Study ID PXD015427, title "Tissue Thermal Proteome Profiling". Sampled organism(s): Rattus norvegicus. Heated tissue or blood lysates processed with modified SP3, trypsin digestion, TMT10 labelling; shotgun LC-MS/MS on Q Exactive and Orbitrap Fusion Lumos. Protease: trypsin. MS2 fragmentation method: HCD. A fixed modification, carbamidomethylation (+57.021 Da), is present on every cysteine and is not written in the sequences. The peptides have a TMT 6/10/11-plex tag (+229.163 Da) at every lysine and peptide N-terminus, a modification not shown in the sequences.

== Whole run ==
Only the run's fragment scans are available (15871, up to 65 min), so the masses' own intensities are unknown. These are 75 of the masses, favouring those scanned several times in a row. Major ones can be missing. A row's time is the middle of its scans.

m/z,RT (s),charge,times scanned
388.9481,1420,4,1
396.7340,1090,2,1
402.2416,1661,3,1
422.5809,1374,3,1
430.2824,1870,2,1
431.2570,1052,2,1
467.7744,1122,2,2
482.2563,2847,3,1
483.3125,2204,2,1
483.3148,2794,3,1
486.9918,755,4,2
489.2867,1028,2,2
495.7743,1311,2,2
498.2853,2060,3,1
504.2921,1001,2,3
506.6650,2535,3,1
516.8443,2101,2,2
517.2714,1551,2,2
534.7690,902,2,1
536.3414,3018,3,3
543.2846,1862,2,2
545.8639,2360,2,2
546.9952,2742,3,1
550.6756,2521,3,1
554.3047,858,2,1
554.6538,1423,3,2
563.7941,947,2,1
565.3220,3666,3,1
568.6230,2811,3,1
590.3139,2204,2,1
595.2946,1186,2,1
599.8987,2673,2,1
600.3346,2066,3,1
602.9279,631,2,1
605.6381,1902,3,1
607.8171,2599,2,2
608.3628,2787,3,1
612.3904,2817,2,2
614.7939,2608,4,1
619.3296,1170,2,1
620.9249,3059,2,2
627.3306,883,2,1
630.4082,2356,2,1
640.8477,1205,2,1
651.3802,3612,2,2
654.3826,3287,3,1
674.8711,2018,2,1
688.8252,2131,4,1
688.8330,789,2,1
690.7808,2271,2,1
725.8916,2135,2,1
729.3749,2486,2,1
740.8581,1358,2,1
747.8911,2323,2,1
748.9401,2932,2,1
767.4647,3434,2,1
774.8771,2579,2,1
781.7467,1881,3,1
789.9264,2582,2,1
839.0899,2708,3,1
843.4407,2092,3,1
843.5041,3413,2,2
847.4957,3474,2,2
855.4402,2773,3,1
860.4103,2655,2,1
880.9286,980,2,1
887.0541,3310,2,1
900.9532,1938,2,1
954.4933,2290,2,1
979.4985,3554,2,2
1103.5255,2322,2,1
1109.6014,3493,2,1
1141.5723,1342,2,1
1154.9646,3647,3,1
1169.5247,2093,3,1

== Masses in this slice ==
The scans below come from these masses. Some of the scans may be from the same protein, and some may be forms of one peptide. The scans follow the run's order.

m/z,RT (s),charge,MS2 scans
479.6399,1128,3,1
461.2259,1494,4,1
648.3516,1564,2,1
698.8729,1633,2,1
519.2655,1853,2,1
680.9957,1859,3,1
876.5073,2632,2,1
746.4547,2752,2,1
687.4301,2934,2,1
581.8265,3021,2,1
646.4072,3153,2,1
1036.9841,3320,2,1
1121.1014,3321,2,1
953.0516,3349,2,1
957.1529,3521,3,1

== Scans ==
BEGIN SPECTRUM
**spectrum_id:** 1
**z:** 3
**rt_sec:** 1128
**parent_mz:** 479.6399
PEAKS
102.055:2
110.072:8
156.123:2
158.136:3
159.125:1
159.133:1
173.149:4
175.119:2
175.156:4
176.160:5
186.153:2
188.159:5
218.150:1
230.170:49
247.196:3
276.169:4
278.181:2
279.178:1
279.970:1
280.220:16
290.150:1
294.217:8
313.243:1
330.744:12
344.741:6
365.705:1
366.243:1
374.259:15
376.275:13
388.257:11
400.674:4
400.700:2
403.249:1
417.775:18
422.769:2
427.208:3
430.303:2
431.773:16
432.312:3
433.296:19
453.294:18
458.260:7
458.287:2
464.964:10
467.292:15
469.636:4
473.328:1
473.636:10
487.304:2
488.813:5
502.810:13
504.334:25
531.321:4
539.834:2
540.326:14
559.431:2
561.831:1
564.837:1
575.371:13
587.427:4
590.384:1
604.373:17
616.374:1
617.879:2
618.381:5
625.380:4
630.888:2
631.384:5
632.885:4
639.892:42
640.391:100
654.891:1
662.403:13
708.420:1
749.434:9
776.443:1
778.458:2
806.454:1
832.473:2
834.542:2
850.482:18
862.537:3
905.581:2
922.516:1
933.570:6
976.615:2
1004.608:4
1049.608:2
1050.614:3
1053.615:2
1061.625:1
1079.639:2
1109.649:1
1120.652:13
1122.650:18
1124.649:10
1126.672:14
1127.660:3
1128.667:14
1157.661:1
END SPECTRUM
Assignment: KTSSAAGK [99%]
Source protein: H1.3 linker histone, cluster member (H4f3, M0R7B4)
Explained peaks:
* 376.275 = y_1
* 433.296 = y_2
* 504.334 = y_3
* 575.371 = y_4
* 662.403 = y_5
* 749.434 = y_6
* 850.482 = y_7
* 587.427 = b_1
* 294.217 = b_1 2+
* 344.741 = b_2 2+
* 388.257 = b_3 2+
* 862.537 = b_4
* 431.773 = b_4 2+
* 933.570 = b_5
* 467.292 = b_5 2+
* 1004.608 = b_6
* 502.810 = b_6 2+
* 1061.625 = b_7
* 531.321 = b_7 2+
* 487.304 = y_3-NH3
* 832.473 = y_7-H2O
* 422.769 = b_4-H2O 2+
* 458.287 = b_5-H2O 2+
* 559.431 = a_1
* 834.542 = a_4
* 905.581 = a_5
* 976.615 = a_6
* 473.636 = parent-H2O 3+
* 230.170 = whole tag

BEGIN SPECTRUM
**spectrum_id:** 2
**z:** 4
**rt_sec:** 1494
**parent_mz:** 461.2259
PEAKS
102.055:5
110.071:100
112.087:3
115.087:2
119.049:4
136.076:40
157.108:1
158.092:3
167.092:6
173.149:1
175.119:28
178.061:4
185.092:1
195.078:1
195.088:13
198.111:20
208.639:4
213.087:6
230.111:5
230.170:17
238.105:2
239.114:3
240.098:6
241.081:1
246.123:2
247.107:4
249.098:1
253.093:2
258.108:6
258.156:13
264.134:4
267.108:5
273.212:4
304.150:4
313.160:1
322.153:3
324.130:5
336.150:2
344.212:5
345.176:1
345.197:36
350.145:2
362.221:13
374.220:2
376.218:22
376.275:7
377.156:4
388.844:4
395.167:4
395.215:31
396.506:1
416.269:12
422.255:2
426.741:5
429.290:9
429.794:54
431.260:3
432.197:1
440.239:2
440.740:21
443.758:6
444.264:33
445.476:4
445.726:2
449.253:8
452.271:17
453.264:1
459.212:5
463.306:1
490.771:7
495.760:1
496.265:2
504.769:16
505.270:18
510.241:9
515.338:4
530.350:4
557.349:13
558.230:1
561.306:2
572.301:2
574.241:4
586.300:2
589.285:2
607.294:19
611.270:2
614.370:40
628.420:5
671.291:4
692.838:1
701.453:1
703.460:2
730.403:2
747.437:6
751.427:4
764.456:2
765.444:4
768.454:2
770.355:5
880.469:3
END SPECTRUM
Assignment: DVLGHEQYPDHM[Oxidation]R [99%]
Source protein: Transmembrane glycoprotein NMB (Gpnmb, Q6P7C7)
Explained peaks:
* 175.119 = y_1
* 322.153 = y_2
* 459.212 = y_3
* 230.111 = y_3 2+
* 574.241 = y_4
* 671.291 = y_5
* 336.150 = y_5 2+
* 345.197 = b_1
* 444.264 = b_2
* 557.349 = b_3
* 614.370 = b_4
* 751.427 = b_5
* 376.218 = b_5 2+
* 880.469 = b_6
* 440.740 = b_6 2+
* 504.769 = b_7 2+
* 586.300 = b_8 2+
* 157.108 = y_1-H2O
* 158.092 = y_1-NH3
* 258.156 = y_2-CH4SO
* 395.215 = y_3-CH4SO
* 198.111 = y_3-CH4SO 2+
* 510.241 = y_4-CH4SO
* 607.294 = y_5-CH4SO
* 304.150 = y_5-CH4SO 2+
* 770.355 = y_6-CH4SO
* 495.760 = b_7-H2O 2+
* 416.269 = a_2
* 167.092 = GH-CO internal
* 185.092 = PD-CO internal
* 195.088 = GH internal
* 213.087 = PD internal
* 239.114 = HE-CO internal
* 240.098 = EQ-H2O internal
* 249.098 = HE-H2O internal
* 253.093 = DH internal
* 258.108 = EQ internal
* 267.108 = HE internal
* 324.130 = GHE internal
* 350.145 = PDH internal
* 377.156 = HEQ-H2O internal
* 395.167 = HEQ internal
* 558.230 = HEQY internal
* 102.055 = E immonium
* 110.071 = H immonium
* 112.087 = R-NH3 immonium
* 136.076 = Y immonium
* 230.170 = whole tag
* 496.265 = b_7-H2O 2+ M+1
* 505.270 = b_7 2+ M+1

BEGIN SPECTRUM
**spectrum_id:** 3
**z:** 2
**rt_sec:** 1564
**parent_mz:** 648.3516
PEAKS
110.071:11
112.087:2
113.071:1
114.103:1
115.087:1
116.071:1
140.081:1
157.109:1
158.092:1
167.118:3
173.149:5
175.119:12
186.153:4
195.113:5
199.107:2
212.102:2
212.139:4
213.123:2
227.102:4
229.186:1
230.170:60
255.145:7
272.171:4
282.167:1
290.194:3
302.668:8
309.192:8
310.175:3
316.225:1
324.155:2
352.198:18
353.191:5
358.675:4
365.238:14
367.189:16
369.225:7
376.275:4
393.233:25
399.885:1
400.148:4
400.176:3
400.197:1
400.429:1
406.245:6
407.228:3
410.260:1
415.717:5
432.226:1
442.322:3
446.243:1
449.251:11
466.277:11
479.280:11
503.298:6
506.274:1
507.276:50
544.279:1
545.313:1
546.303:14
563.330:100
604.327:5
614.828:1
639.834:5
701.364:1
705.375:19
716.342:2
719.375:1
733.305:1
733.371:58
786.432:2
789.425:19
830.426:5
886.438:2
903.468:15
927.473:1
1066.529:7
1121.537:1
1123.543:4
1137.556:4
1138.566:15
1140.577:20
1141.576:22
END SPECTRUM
Assignment: YNPEPPPPR [99%]
Source protein: Calpain small subunit 1 (Capns1, Q64537)
Explained peaks:
* 175.119 = y_1
* 272.171 = y_2
* 369.225 = y_3
* 466.277 = y_4
* 563.330 = y_5
* 282.167 = y_5 2+
* 789.425 = y_7
* 903.468 = y_8
* 393.233 = b_1
* 507.276 = b_2
* 604.327 = b_3
* 733.371 = b_4
* 830.426 = b_5
* 927.473 = b_6
* 157.109 = y_1-H2O
* 158.092 = y_1-NH3
* 255.145 = y_2-NH3
* 352.198 = y_3-NH3
* 449.251 = y_4-NH3
* 546.303 = y_5-NH3
* 886.438 = y_8-NH3
* 716.342 = b_4-NH3
* 365.238 = a_1
* 479.280 = a_2
* 705.375 = a_4
* 639.834 = parent-NH3 2+
* 167.118 = PP-CO internal
* 195.113 = PP internal
* 199.107 = PE-CO internal
* 212.102 = NP internal
* 227.102 = PE internal
* 324.155 = PEP internal
* 112.087 = R-NH3 immonium
* 230.170 = whole tag

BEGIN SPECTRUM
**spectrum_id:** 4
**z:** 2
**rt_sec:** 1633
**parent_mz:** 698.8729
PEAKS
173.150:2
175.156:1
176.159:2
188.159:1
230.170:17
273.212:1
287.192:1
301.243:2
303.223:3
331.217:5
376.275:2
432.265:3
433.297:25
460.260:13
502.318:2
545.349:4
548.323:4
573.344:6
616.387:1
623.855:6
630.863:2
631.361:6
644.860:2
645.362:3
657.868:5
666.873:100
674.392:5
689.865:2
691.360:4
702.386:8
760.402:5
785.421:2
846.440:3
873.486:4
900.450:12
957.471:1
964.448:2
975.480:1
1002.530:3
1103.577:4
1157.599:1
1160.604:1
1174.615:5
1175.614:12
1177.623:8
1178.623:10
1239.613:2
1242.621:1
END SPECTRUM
Assignment: TEIEM[Oxidation]DGK [99%]
Source protein: Sodium/calcium exchanger 1 (Slc8a1, Q01728)
Explained peaks:
* 376.275 = y_1
* 433.297 = y_2
* 548.323 = y_3
* 331.217 = b_1
* 460.260 = b_2
* 573.344 = b_3
* 702.386 = b_4
* 964.448 = b_6
* 631.361 = y_4-CH4SO
* 760.402 = y_5-CH4SO
* 873.486 = y_6-CH4SO
* 1002.530 = y_7-CH4SO
* 785.421 = b_5-CH4SO
* 900.450 = b_6-CH4SO
* 957.471 = b_7-CH4SO
* 303.223 = a_1
* 432.265 = a_2
* 545.349 = a_3
* 674.392 = a_4
* 666.873 = parent-CH4SO 2+
* 689.865 = parent-H2O 2+
* 230.170 = whole tag

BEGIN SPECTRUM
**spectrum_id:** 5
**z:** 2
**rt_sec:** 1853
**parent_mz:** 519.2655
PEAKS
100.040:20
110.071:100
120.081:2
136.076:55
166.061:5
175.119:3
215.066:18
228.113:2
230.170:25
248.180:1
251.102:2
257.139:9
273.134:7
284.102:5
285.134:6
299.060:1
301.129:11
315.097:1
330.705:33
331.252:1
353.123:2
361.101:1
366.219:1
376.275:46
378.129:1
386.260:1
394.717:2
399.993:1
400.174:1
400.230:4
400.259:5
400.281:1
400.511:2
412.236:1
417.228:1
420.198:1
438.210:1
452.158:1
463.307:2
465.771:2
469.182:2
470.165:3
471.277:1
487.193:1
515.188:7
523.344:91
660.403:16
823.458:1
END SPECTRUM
Assignment: unassigned

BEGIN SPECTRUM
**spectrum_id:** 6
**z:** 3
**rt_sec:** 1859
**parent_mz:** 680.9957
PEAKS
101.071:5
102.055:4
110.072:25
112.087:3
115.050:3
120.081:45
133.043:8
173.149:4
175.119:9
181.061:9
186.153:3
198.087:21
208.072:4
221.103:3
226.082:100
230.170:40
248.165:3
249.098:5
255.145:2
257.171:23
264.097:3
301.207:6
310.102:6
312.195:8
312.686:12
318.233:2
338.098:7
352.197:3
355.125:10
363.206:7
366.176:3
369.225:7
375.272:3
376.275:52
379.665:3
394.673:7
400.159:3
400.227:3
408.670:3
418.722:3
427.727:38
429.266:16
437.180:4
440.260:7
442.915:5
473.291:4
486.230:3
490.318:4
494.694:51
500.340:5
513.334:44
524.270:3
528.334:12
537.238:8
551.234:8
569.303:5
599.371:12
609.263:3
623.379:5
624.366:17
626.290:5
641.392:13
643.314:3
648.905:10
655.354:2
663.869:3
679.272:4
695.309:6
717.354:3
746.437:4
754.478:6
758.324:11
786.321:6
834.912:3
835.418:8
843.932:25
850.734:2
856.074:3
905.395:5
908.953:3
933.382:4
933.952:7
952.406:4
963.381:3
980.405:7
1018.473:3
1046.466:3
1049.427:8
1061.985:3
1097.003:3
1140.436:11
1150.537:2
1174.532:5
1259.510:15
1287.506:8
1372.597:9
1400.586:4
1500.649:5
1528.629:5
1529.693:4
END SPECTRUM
Assignment: no confident match

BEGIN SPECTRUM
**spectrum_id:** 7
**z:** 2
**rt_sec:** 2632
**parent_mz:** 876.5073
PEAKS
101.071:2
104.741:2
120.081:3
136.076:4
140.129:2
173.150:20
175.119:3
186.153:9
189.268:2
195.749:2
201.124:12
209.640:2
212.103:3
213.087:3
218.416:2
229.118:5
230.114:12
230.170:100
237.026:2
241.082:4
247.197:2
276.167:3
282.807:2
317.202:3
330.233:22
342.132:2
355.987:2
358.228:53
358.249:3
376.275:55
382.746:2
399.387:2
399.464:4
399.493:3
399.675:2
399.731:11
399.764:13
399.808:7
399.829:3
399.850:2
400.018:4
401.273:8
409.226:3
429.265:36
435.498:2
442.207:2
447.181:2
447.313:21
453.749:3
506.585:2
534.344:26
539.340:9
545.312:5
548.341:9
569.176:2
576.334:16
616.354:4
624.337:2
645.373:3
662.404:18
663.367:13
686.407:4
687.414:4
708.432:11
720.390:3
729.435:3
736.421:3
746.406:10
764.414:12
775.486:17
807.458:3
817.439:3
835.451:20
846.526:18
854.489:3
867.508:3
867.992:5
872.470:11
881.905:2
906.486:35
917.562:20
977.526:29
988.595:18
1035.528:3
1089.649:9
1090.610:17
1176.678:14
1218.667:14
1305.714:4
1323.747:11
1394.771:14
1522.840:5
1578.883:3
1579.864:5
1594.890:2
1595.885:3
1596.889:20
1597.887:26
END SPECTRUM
Assignment: QAFSTAAALQSAK [99%]
Source protein: TBC1 domain family member 4 (Tbc1d4, D3ZGN0)
Explained peaks:
* 376.275 = y_1
* 447.313 = y_2
* 534.344 = y_3
* 662.404 = y_4
* 775.486 = y_5
* 846.526 = y_6
* 917.562 = y_7
* 988.595 = y_8
* 1089.649 = y_9
* 1176.678 = y_10
* 1323.747 = y_11
* 358.228 = b_1
* 429.265 = b_2
* 576.334 = b_3
* 663.367 = b_4
* 764.414 = b_5
* 835.451 = b_6
* 906.486 = b_7
* 977.526 = b_8
* 1090.610 = b_9
* 1218.667 = b_10
* 645.373 = y_4-NH3
* 746.406 = b_5-H2O
* 817.439 = b_6-H2O
* 330.233 = a_1
* 401.273 = a_2
* 548.341 = a_3
* 736.421 = a_5
* 807.458 = a_6
* 867.508 = parent-H2O 2+
* 867.992 = parent-NH3 2+
* 101.071 = Q immonium
* 120.081 = F immonium
* 230.170 = whole tag

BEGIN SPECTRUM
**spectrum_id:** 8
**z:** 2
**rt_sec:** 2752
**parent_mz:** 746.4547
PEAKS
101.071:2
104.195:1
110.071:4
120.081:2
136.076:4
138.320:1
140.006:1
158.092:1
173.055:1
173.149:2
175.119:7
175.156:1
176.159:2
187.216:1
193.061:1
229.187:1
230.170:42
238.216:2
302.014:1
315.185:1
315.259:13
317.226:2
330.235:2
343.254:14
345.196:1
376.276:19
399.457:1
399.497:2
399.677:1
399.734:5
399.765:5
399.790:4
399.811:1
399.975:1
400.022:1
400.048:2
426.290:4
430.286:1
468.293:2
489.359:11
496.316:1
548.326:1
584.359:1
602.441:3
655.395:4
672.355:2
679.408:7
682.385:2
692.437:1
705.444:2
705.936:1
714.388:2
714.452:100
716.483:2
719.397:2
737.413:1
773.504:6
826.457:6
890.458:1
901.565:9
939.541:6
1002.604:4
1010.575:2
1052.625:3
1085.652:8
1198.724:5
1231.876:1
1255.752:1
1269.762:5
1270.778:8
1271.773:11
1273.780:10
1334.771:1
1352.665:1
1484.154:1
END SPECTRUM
Assignment: LM[Oxidation]TGAGNILK [99%]
Source protein: Sodium/calcium exchanger 1 (Slc8a1, Q01728)
Explained peaks:
* 376.276 = y_1
* 489.359 = y_2
* 602.441 = y_3
* 716.483 = y_4
* 773.504 = y_5
* 901.565 = y_7
* 1002.604 = y_8
* 343.254 = b_1
* 719.397 = b_5
* 890.458 = b_7
* 1085.652 = y_9-CH4SO
* 426.290 = b_2-CH4SO
* 584.359 = b_4-CH4SO
* 655.395 = b_5-CH4SO
* 826.457 = b_7-CH4SO
* 939.541 = b_8-CH4SO
* 1052.625 = b_9-CH4SO
* 315.259 = a_1
* 714.452 = parent-CH4SO 2+
* 230.170 = whole tag

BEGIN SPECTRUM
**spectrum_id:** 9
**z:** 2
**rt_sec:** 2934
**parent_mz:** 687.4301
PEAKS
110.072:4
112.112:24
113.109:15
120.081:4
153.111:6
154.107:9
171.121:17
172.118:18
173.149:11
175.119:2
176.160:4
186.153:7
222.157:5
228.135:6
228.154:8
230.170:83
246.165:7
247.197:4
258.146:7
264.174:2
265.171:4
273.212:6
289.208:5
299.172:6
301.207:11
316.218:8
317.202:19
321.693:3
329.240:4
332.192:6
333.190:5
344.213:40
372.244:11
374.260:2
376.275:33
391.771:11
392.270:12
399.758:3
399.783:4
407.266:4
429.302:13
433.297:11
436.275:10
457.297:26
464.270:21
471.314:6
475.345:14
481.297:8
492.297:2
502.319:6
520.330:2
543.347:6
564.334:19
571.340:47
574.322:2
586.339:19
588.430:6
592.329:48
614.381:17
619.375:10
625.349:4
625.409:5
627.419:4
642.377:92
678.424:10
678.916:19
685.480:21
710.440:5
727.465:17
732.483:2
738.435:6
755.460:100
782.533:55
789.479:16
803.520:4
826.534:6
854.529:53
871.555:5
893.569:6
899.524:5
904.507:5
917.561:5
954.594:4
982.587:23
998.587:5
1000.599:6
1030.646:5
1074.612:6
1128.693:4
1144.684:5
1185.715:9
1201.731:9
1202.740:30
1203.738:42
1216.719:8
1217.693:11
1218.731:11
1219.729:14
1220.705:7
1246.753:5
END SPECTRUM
Assignment: SFQPPLVK [99%]
Source protein: Protein 4.1 (Epb41, A6ISR5)
Explained peaks:
* 376.275 = y_1
* 475.345 = y_2
* 588.430 = y_3
* 685.480 = y_4
* 782.533 = y_5
* 391.771 = y_5 2+
* 317.202 = b_1
* 464.270 = b_2
* 592.329 = b_3
* 899.524 = b_6
* 998.587 = b_7
* 893.569 = y_6-NH3
* 574.322 = b_3-H2O
* 289.208 = a_1
* 436.275 = a_2
* 564.334 = a_3
* 678.424 = parent-H2O 2+
* 678.916 = parent-NH3 2+
* 407.266 = PPLV internal
* 120.081 = F immonium
* 230.170 = whole tag

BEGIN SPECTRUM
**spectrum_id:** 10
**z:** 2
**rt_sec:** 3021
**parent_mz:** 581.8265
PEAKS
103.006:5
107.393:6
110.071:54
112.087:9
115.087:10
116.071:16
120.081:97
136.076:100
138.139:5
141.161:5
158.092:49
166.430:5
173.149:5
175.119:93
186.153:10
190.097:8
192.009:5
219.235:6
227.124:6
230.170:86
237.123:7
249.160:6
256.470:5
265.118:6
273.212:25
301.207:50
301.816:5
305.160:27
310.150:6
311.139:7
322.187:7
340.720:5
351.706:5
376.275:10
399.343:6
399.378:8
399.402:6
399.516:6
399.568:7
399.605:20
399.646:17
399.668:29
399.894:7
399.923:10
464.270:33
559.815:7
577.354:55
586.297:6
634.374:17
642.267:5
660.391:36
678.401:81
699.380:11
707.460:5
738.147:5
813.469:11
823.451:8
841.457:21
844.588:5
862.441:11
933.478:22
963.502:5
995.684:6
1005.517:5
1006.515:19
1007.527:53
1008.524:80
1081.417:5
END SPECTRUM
Assignment: AYLTYFR [99%]
Source protein: Protein-L-isoaspartate O-methyltransferase domain-containing protein 1 (Pcmtd1, A0A8I5YBY9)
Explained peaks:
* 175.119 = y_1
* 322.187 = y_2
* 586.297 = y_4
* 699.380 = y_5
* 862.441 = y_6
* 301.207 = b_1
* 464.270 = b_2
* 577.354 = b_3
* 678.401 = b_4
* 841.457 = b_5
* 158.092 = y_1-NH3
* 305.160 = y_2-NH3
* 660.391 = b_4-H2O
* 823.451 = b_5-H2O
* 273.212 = a_1
* 813.469 = a_5
* 237.123 = TY-CO internal
* 265.118 = TY internal
* 311.139 = YF internal
* 112.087 = R-NH3 immonium
* 120.081 = F immonium
* 136.076 = Y immonium
* 230.170 = whole tag

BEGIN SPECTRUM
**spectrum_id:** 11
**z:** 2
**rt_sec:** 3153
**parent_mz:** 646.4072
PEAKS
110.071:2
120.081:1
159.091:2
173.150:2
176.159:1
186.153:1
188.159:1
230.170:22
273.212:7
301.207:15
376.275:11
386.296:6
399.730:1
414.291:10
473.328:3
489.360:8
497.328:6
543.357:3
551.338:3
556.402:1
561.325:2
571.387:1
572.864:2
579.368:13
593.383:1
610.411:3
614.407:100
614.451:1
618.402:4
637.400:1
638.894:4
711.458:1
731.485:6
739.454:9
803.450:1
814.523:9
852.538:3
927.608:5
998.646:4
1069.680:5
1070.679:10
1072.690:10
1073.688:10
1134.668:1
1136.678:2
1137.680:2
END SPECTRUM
Assignment: ALM[Oxidation]LELK [99%]
Source protein: E2 ubiquitin-conjugating enzyme (Ube2r2, B2RZ96)
Explained peaks:
* 376.275 = y_1
* 489.360 = y_2
* 618.402 = y_3
* 731.485 = y_4
* 301.207 = b_1
* 414.291 = b_2
* 561.325 = b_3
* 803.450 = b_5
* 814.523 = y_5-CH4SO
* 927.608 = y_6-CH4SO
* 497.328 = b_3-CH4SO
* 610.411 = b_4-CH4SO
* 739.454 = b_5-CH4SO
* 852.538 = b_6-CH4SO
* 273.212 = a_1
* 386.296 = a_2
* 614.407 = parent-CH4SO 2+
* 637.400 = parent-H2O 2+
* 230.170 = whole tag

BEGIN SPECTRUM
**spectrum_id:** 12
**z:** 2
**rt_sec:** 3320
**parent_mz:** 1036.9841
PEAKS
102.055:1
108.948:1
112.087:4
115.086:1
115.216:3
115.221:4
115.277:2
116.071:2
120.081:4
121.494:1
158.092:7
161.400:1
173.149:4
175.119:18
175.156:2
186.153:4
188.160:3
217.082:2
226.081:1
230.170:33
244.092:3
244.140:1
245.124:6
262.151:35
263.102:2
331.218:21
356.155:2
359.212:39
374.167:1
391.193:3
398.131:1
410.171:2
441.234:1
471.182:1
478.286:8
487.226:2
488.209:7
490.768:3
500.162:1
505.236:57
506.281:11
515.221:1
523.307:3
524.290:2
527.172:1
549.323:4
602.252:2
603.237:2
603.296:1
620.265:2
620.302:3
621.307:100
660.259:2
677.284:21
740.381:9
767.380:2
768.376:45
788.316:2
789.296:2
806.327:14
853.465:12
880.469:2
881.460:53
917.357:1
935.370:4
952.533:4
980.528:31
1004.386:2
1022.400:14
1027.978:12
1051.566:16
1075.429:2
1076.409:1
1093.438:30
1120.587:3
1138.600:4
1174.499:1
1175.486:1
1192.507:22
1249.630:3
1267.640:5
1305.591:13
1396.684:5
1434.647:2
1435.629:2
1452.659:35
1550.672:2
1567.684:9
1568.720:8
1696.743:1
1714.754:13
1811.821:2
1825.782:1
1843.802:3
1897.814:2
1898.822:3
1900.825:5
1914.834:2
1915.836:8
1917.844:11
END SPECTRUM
Assignment: EFDFLVASEEGDNESR [99%]
Source protein: Striatin (Strn, P70483)
Explained peaks:
* 175.119 = y_1
* 262.151 = y_2
* 391.193 = y_3
* 505.236 = y_4
* 620.265 = y_5
* 677.284 = y_6
* 806.327 = y_7
* 935.370 = y_8
* 1022.400 = y_9
* 1093.438 = y_10
* 1192.507 = y_11
* 1305.591 = y_12
* 1452.659 = y_13
* 1567.684 = y_14
* 1714.754 = y_15
* 359.212 = b_1
* 506.281 = b_2
* 621.307 = b_3
* 768.376 = b_4
* 881.460 = b_5
* 980.528 = b_6
* 1051.566 = b_7
* 1138.600 = b_8
* 1267.640 = b_9
* 1396.684 = b_10
* 1568.720 = b_12
* 1811.821 = b_14
* 158.092 = y_1-NH3
* 244.140 = y_2-H2O
* 245.124 = y_2-NH3
* 374.167 = y_3-NH3
* 487.226 = y_4-H2O
* 488.209 = y_4-NH3
* 602.252 = y_5-H2O
* 603.237 = y_5-NH3
* 660.259 = y_6-NH3
* 788.316 = y_7-H2O
* 789.296 = y_7-NH3
* 917.357 = y_8-H2O
* 1004.386 = y_9-H2O
* 1075.429 = y_10-H2O
* 1076.409 = y_10-NH3
* 1174.499 = y_11-H2O
* 1175.486 = y_11-NH3
* 1434.647 = y_13-H2O
* 1435.629 = y_13-NH3
* 1550.672 = y_14-NH3
* 1696.743 = y_15-H2O
* 603.296 = b_3-H2O
* 1120.587 = b_8-H2O
* 1249.630 = b_9-H2O
* 331.218 = a_1
* 478.286 = a_2
* 740.381 = a_4
* 853.465 = a_5
* 952.533 = a_6
* 1027.978 = parent-H2O 2+
* 217.082 = SE internal
* 226.081 = NE-H2O internal
* 244.092 = NE internal
* 263.102 = FD internal
* 410.171 = FDF internal
* 102.055 = E immonium
* 112.087 = R-NH3 immonium
* 120.081 = F immonium
* 230.170 = whole tag

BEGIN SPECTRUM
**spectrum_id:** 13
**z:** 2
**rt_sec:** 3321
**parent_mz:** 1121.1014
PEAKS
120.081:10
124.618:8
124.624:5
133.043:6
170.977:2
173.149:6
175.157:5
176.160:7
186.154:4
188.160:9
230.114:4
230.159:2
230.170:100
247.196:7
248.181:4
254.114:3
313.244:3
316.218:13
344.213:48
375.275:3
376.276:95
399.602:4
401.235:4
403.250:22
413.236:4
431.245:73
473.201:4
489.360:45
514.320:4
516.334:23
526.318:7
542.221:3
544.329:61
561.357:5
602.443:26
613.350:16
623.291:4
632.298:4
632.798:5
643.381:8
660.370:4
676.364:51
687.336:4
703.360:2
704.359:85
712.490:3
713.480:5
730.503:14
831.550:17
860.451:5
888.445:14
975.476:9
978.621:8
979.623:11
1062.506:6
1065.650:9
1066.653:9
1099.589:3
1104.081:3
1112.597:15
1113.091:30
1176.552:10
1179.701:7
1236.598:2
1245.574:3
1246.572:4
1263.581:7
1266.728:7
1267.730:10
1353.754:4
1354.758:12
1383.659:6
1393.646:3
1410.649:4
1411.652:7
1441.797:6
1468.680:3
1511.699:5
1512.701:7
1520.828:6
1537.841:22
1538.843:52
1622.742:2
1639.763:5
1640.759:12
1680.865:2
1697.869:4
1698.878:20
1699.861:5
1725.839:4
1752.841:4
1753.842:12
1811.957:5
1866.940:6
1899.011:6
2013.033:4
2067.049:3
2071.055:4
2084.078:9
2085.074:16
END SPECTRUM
Assignment: NSLCPSSSNSFTQLLK [99%]
Source protein: 26 kDa cell surface protein TAPA-1 (rCG_47614, A6HYA2)
Explained peaks:
* 376.276 = y_1
* 489.360 = y_2
* 602.443 = y_3
* 730.503 = y_4
* 831.550 = y_5
* 978.621 = y_6
* 1065.650 = y_7
* 1179.701 = y_8
* 1266.728 = y_9
* 1353.754 = y_10
* 1537.841 = y_12
* 1697.869 = y_13
* 344.213 = b_1
* 431.245 = b_2
* 544.329 = b_3
* 704.359 = b_4
* 888.445 = b_6
* 975.476 = b_7
* 1062.506 = b_8
* 1176.552 = b_9
* 1263.581 = b_10
* 1410.649 = b_11
* 1511.699 = b_12
* 1639.763 = b_13
* 1752.841 = b_14
* 712.490 = y_4-H2O
* 713.480 = y_4-NH3
* 1520.828 = y_12-NH3
* 413.236 = b_2-H2O
* 526.318 = b_3-H2O
* 687.336 = b_4-NH3
* 1245.574 = b_10-H2O
* 1622.742 = b_13-NH3
* 316.218 = a_1
* 403.250 = a_2
* 516.334 = a_3
* 676.364 = a_4
* 860.451 = a_6
* 1112.597 = parent-NH3 2+
* 230.114 = TQ internal
* 473.201 = PSSSN internal
* 120.081 = F immonium
* 133.043 = C(cam) immonium
* 230.170 = whole tag
* 1066.653 = y_7 M+1
* 1113.091 = parent-NH3 2+ M+1
* 1246.572 = b_10-H2O M+1
* 1267.730 = y_9 M+1
* 1512.701 = b_12 M+1

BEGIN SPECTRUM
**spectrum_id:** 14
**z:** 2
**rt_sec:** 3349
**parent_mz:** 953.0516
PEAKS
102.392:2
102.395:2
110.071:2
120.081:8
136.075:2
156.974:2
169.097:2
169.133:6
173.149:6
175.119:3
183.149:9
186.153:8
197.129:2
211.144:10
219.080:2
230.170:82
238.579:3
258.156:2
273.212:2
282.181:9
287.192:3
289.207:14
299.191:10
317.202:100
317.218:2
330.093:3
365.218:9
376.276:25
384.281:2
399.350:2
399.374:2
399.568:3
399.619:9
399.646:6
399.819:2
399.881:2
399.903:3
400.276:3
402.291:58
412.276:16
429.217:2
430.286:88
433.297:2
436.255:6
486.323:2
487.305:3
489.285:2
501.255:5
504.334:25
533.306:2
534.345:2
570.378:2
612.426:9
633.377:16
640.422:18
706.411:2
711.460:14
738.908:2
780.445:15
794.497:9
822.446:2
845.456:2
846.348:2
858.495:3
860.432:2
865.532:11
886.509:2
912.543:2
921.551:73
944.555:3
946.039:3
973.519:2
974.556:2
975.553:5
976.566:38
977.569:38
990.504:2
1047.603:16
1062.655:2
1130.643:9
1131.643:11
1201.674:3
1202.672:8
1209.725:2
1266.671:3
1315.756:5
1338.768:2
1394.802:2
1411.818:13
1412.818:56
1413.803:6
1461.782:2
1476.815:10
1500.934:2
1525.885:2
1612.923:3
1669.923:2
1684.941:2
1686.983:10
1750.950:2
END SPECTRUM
Assignment: SIPLAM[Oxidation]APVFEQK [99%]
Source protein: Coatomer subunit gamma-2 (Copg2, D4ABY2)
Explained peaks:
* 376.276 = y_1
* 504.334 = y_2
* 633.377 = y_3
* 780.445 = y_4
* 976.566 = y_6
* 1047.603 = y_7
* 317.202 = b_1
* 430.286 = b_2
* 640.422 = b_4
* 711.460 = b_5
* 858.495 = b_6
* 486.323 = y_2-H2O
* 487.305 = y_2-NH3
* 1130.643 = y_8-CH4SO
* 1201.674 = y_9-CH4SO
* 1411.818 = y_11-CH4SO
* 412.276 = b_2-H2O
* 794.497 = b_6-CH4SO
* 865.532 = b_7-CH4SO
* 289.207 = a_1
* 402.291 = a_2
* 612.426 = a_4
* 169.097 = AP internal
* 169.133 = PV-CO internal
* 183.149 = IP-CO internal
* 197.129 = PV internal
* 211.144 = IP internal
* 219.080 = AM[Oxidation] internal
* 282.181 = PLA internal
* 429.217 = PLAM[Oxidation] internal
* 120.081 = F immonium
* 230.170 = whole tag
* 977.569 = y_6 M+1
* 1131.643 = y_8-CH4SO M+1

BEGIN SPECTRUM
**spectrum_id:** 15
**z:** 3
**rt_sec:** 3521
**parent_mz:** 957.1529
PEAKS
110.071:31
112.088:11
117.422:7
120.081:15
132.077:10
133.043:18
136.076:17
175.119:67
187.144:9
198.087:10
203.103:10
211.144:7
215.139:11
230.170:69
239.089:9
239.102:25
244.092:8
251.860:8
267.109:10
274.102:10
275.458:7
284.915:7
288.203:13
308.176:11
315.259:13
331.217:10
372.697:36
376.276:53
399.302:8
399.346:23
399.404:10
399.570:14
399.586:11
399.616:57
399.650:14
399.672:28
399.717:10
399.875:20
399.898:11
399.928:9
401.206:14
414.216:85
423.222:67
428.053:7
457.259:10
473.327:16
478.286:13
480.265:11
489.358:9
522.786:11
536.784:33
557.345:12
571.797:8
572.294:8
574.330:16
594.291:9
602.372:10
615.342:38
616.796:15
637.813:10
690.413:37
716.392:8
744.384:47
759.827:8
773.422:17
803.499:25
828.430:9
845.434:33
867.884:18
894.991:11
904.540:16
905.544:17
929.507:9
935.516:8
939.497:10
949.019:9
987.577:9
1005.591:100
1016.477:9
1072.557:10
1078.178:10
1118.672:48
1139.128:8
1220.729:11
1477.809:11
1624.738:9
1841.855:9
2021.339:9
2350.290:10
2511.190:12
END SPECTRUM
Assignment: TFHETLNCCGSNTLTTLTTTVLR [99%]
Source protein: 26 kDa cell surface protein TAPA-1 (rCG_47614, A6HYA2)
Explained peaks:
* 175.119 = y_1
* 288.203 = y_2
* 690.413 = y_6
* 803.499 = y_7
* 904.540 = y_8
* 1005.591 = y_9
* 1118.672 = y_10
* 1477.809 = y_14
* 331.217 = b_1
* 478.286 = b_2
* 615.342 = b_3
* 308.176 = b_3 2+
* 744.384 = b_4
* 372.697 = b_4 2+
* 845.434 = b_5
* 423.222 = b_5 2+
* 1072.557 = b_7
* 536.784 = b_7 2+
* 616.796 = b_8 2+
* 987.577 = y_9-H2O
* 414.216 = b_5-H2O 2+
* 759.827 = b_11-H2O 2+
* 867.884 = b_13-NH3 2+
* 716.392 = a_4
* 187.144 = TL-CO internal
* 203.103 = TT internal
* 215.139 = TL internal
* 267.109 = HE internal
* 110.071 = H immonium
* 112.088 = R-NH3 immonium
* 120.081 = F immonium
* 133.043 = C(cam) immonium
* 230.170 = whole tag
* 905.544 = y_8 M+1

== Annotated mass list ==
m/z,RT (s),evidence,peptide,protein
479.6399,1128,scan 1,KTSSAAGK,H4f3
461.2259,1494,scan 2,DVLGHEQYPDHM[Oxidation]R,Gpnmb
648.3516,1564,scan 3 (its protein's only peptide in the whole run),YNPEPPPPR,Capns1 (rests on one peptide)
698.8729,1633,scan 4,TEIEM[Oxidation]DGK,Slc8a1
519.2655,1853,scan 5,unlabelled,-
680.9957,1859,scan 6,unlabelled,-
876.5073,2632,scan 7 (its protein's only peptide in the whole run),QAFSTAAALQSAK,Tbc1d4 (rests on one peptide)
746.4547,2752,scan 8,LM[Oxidation]TGAGNILK,Slc8a1
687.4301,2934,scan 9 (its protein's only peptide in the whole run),SFQPPLVK,Epb41 (rests on one peptide)
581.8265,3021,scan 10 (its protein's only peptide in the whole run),AYLTYFR,Pcmtd1 (rests on one peptide)
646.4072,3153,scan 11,ALM[Oxidation]LELK,Ube2r2
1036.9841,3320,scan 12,EFDFLVASEEGDNESR,Strn
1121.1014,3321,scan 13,NSLCPSSSNSFTQLLK,26 kDa cell surface protein TAPA-1 (A6HYA2)
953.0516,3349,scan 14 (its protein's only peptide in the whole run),SIPLAM[Oxidation]APVFEQK,Copg2 (rests on one peptide)
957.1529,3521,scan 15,TFHETLNCCGSNTLTTLTTTVLR,26 kDa cell surface protein TAPA-1 (A6HYA2)

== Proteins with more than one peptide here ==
- Scans 4 and 8: 2 peptides of Sodium/calcium exchanger 1 (Slc8a1, Q01728). These scans cover residues 284-291 and 368-377 of its 971 residues.
- Scans 13 and 15: 2 peptides of 26 kDa cell surface protein TAPA-1 (rCG_47614, A6HYA2). These scans cover residues 78-116 of its 165 residues.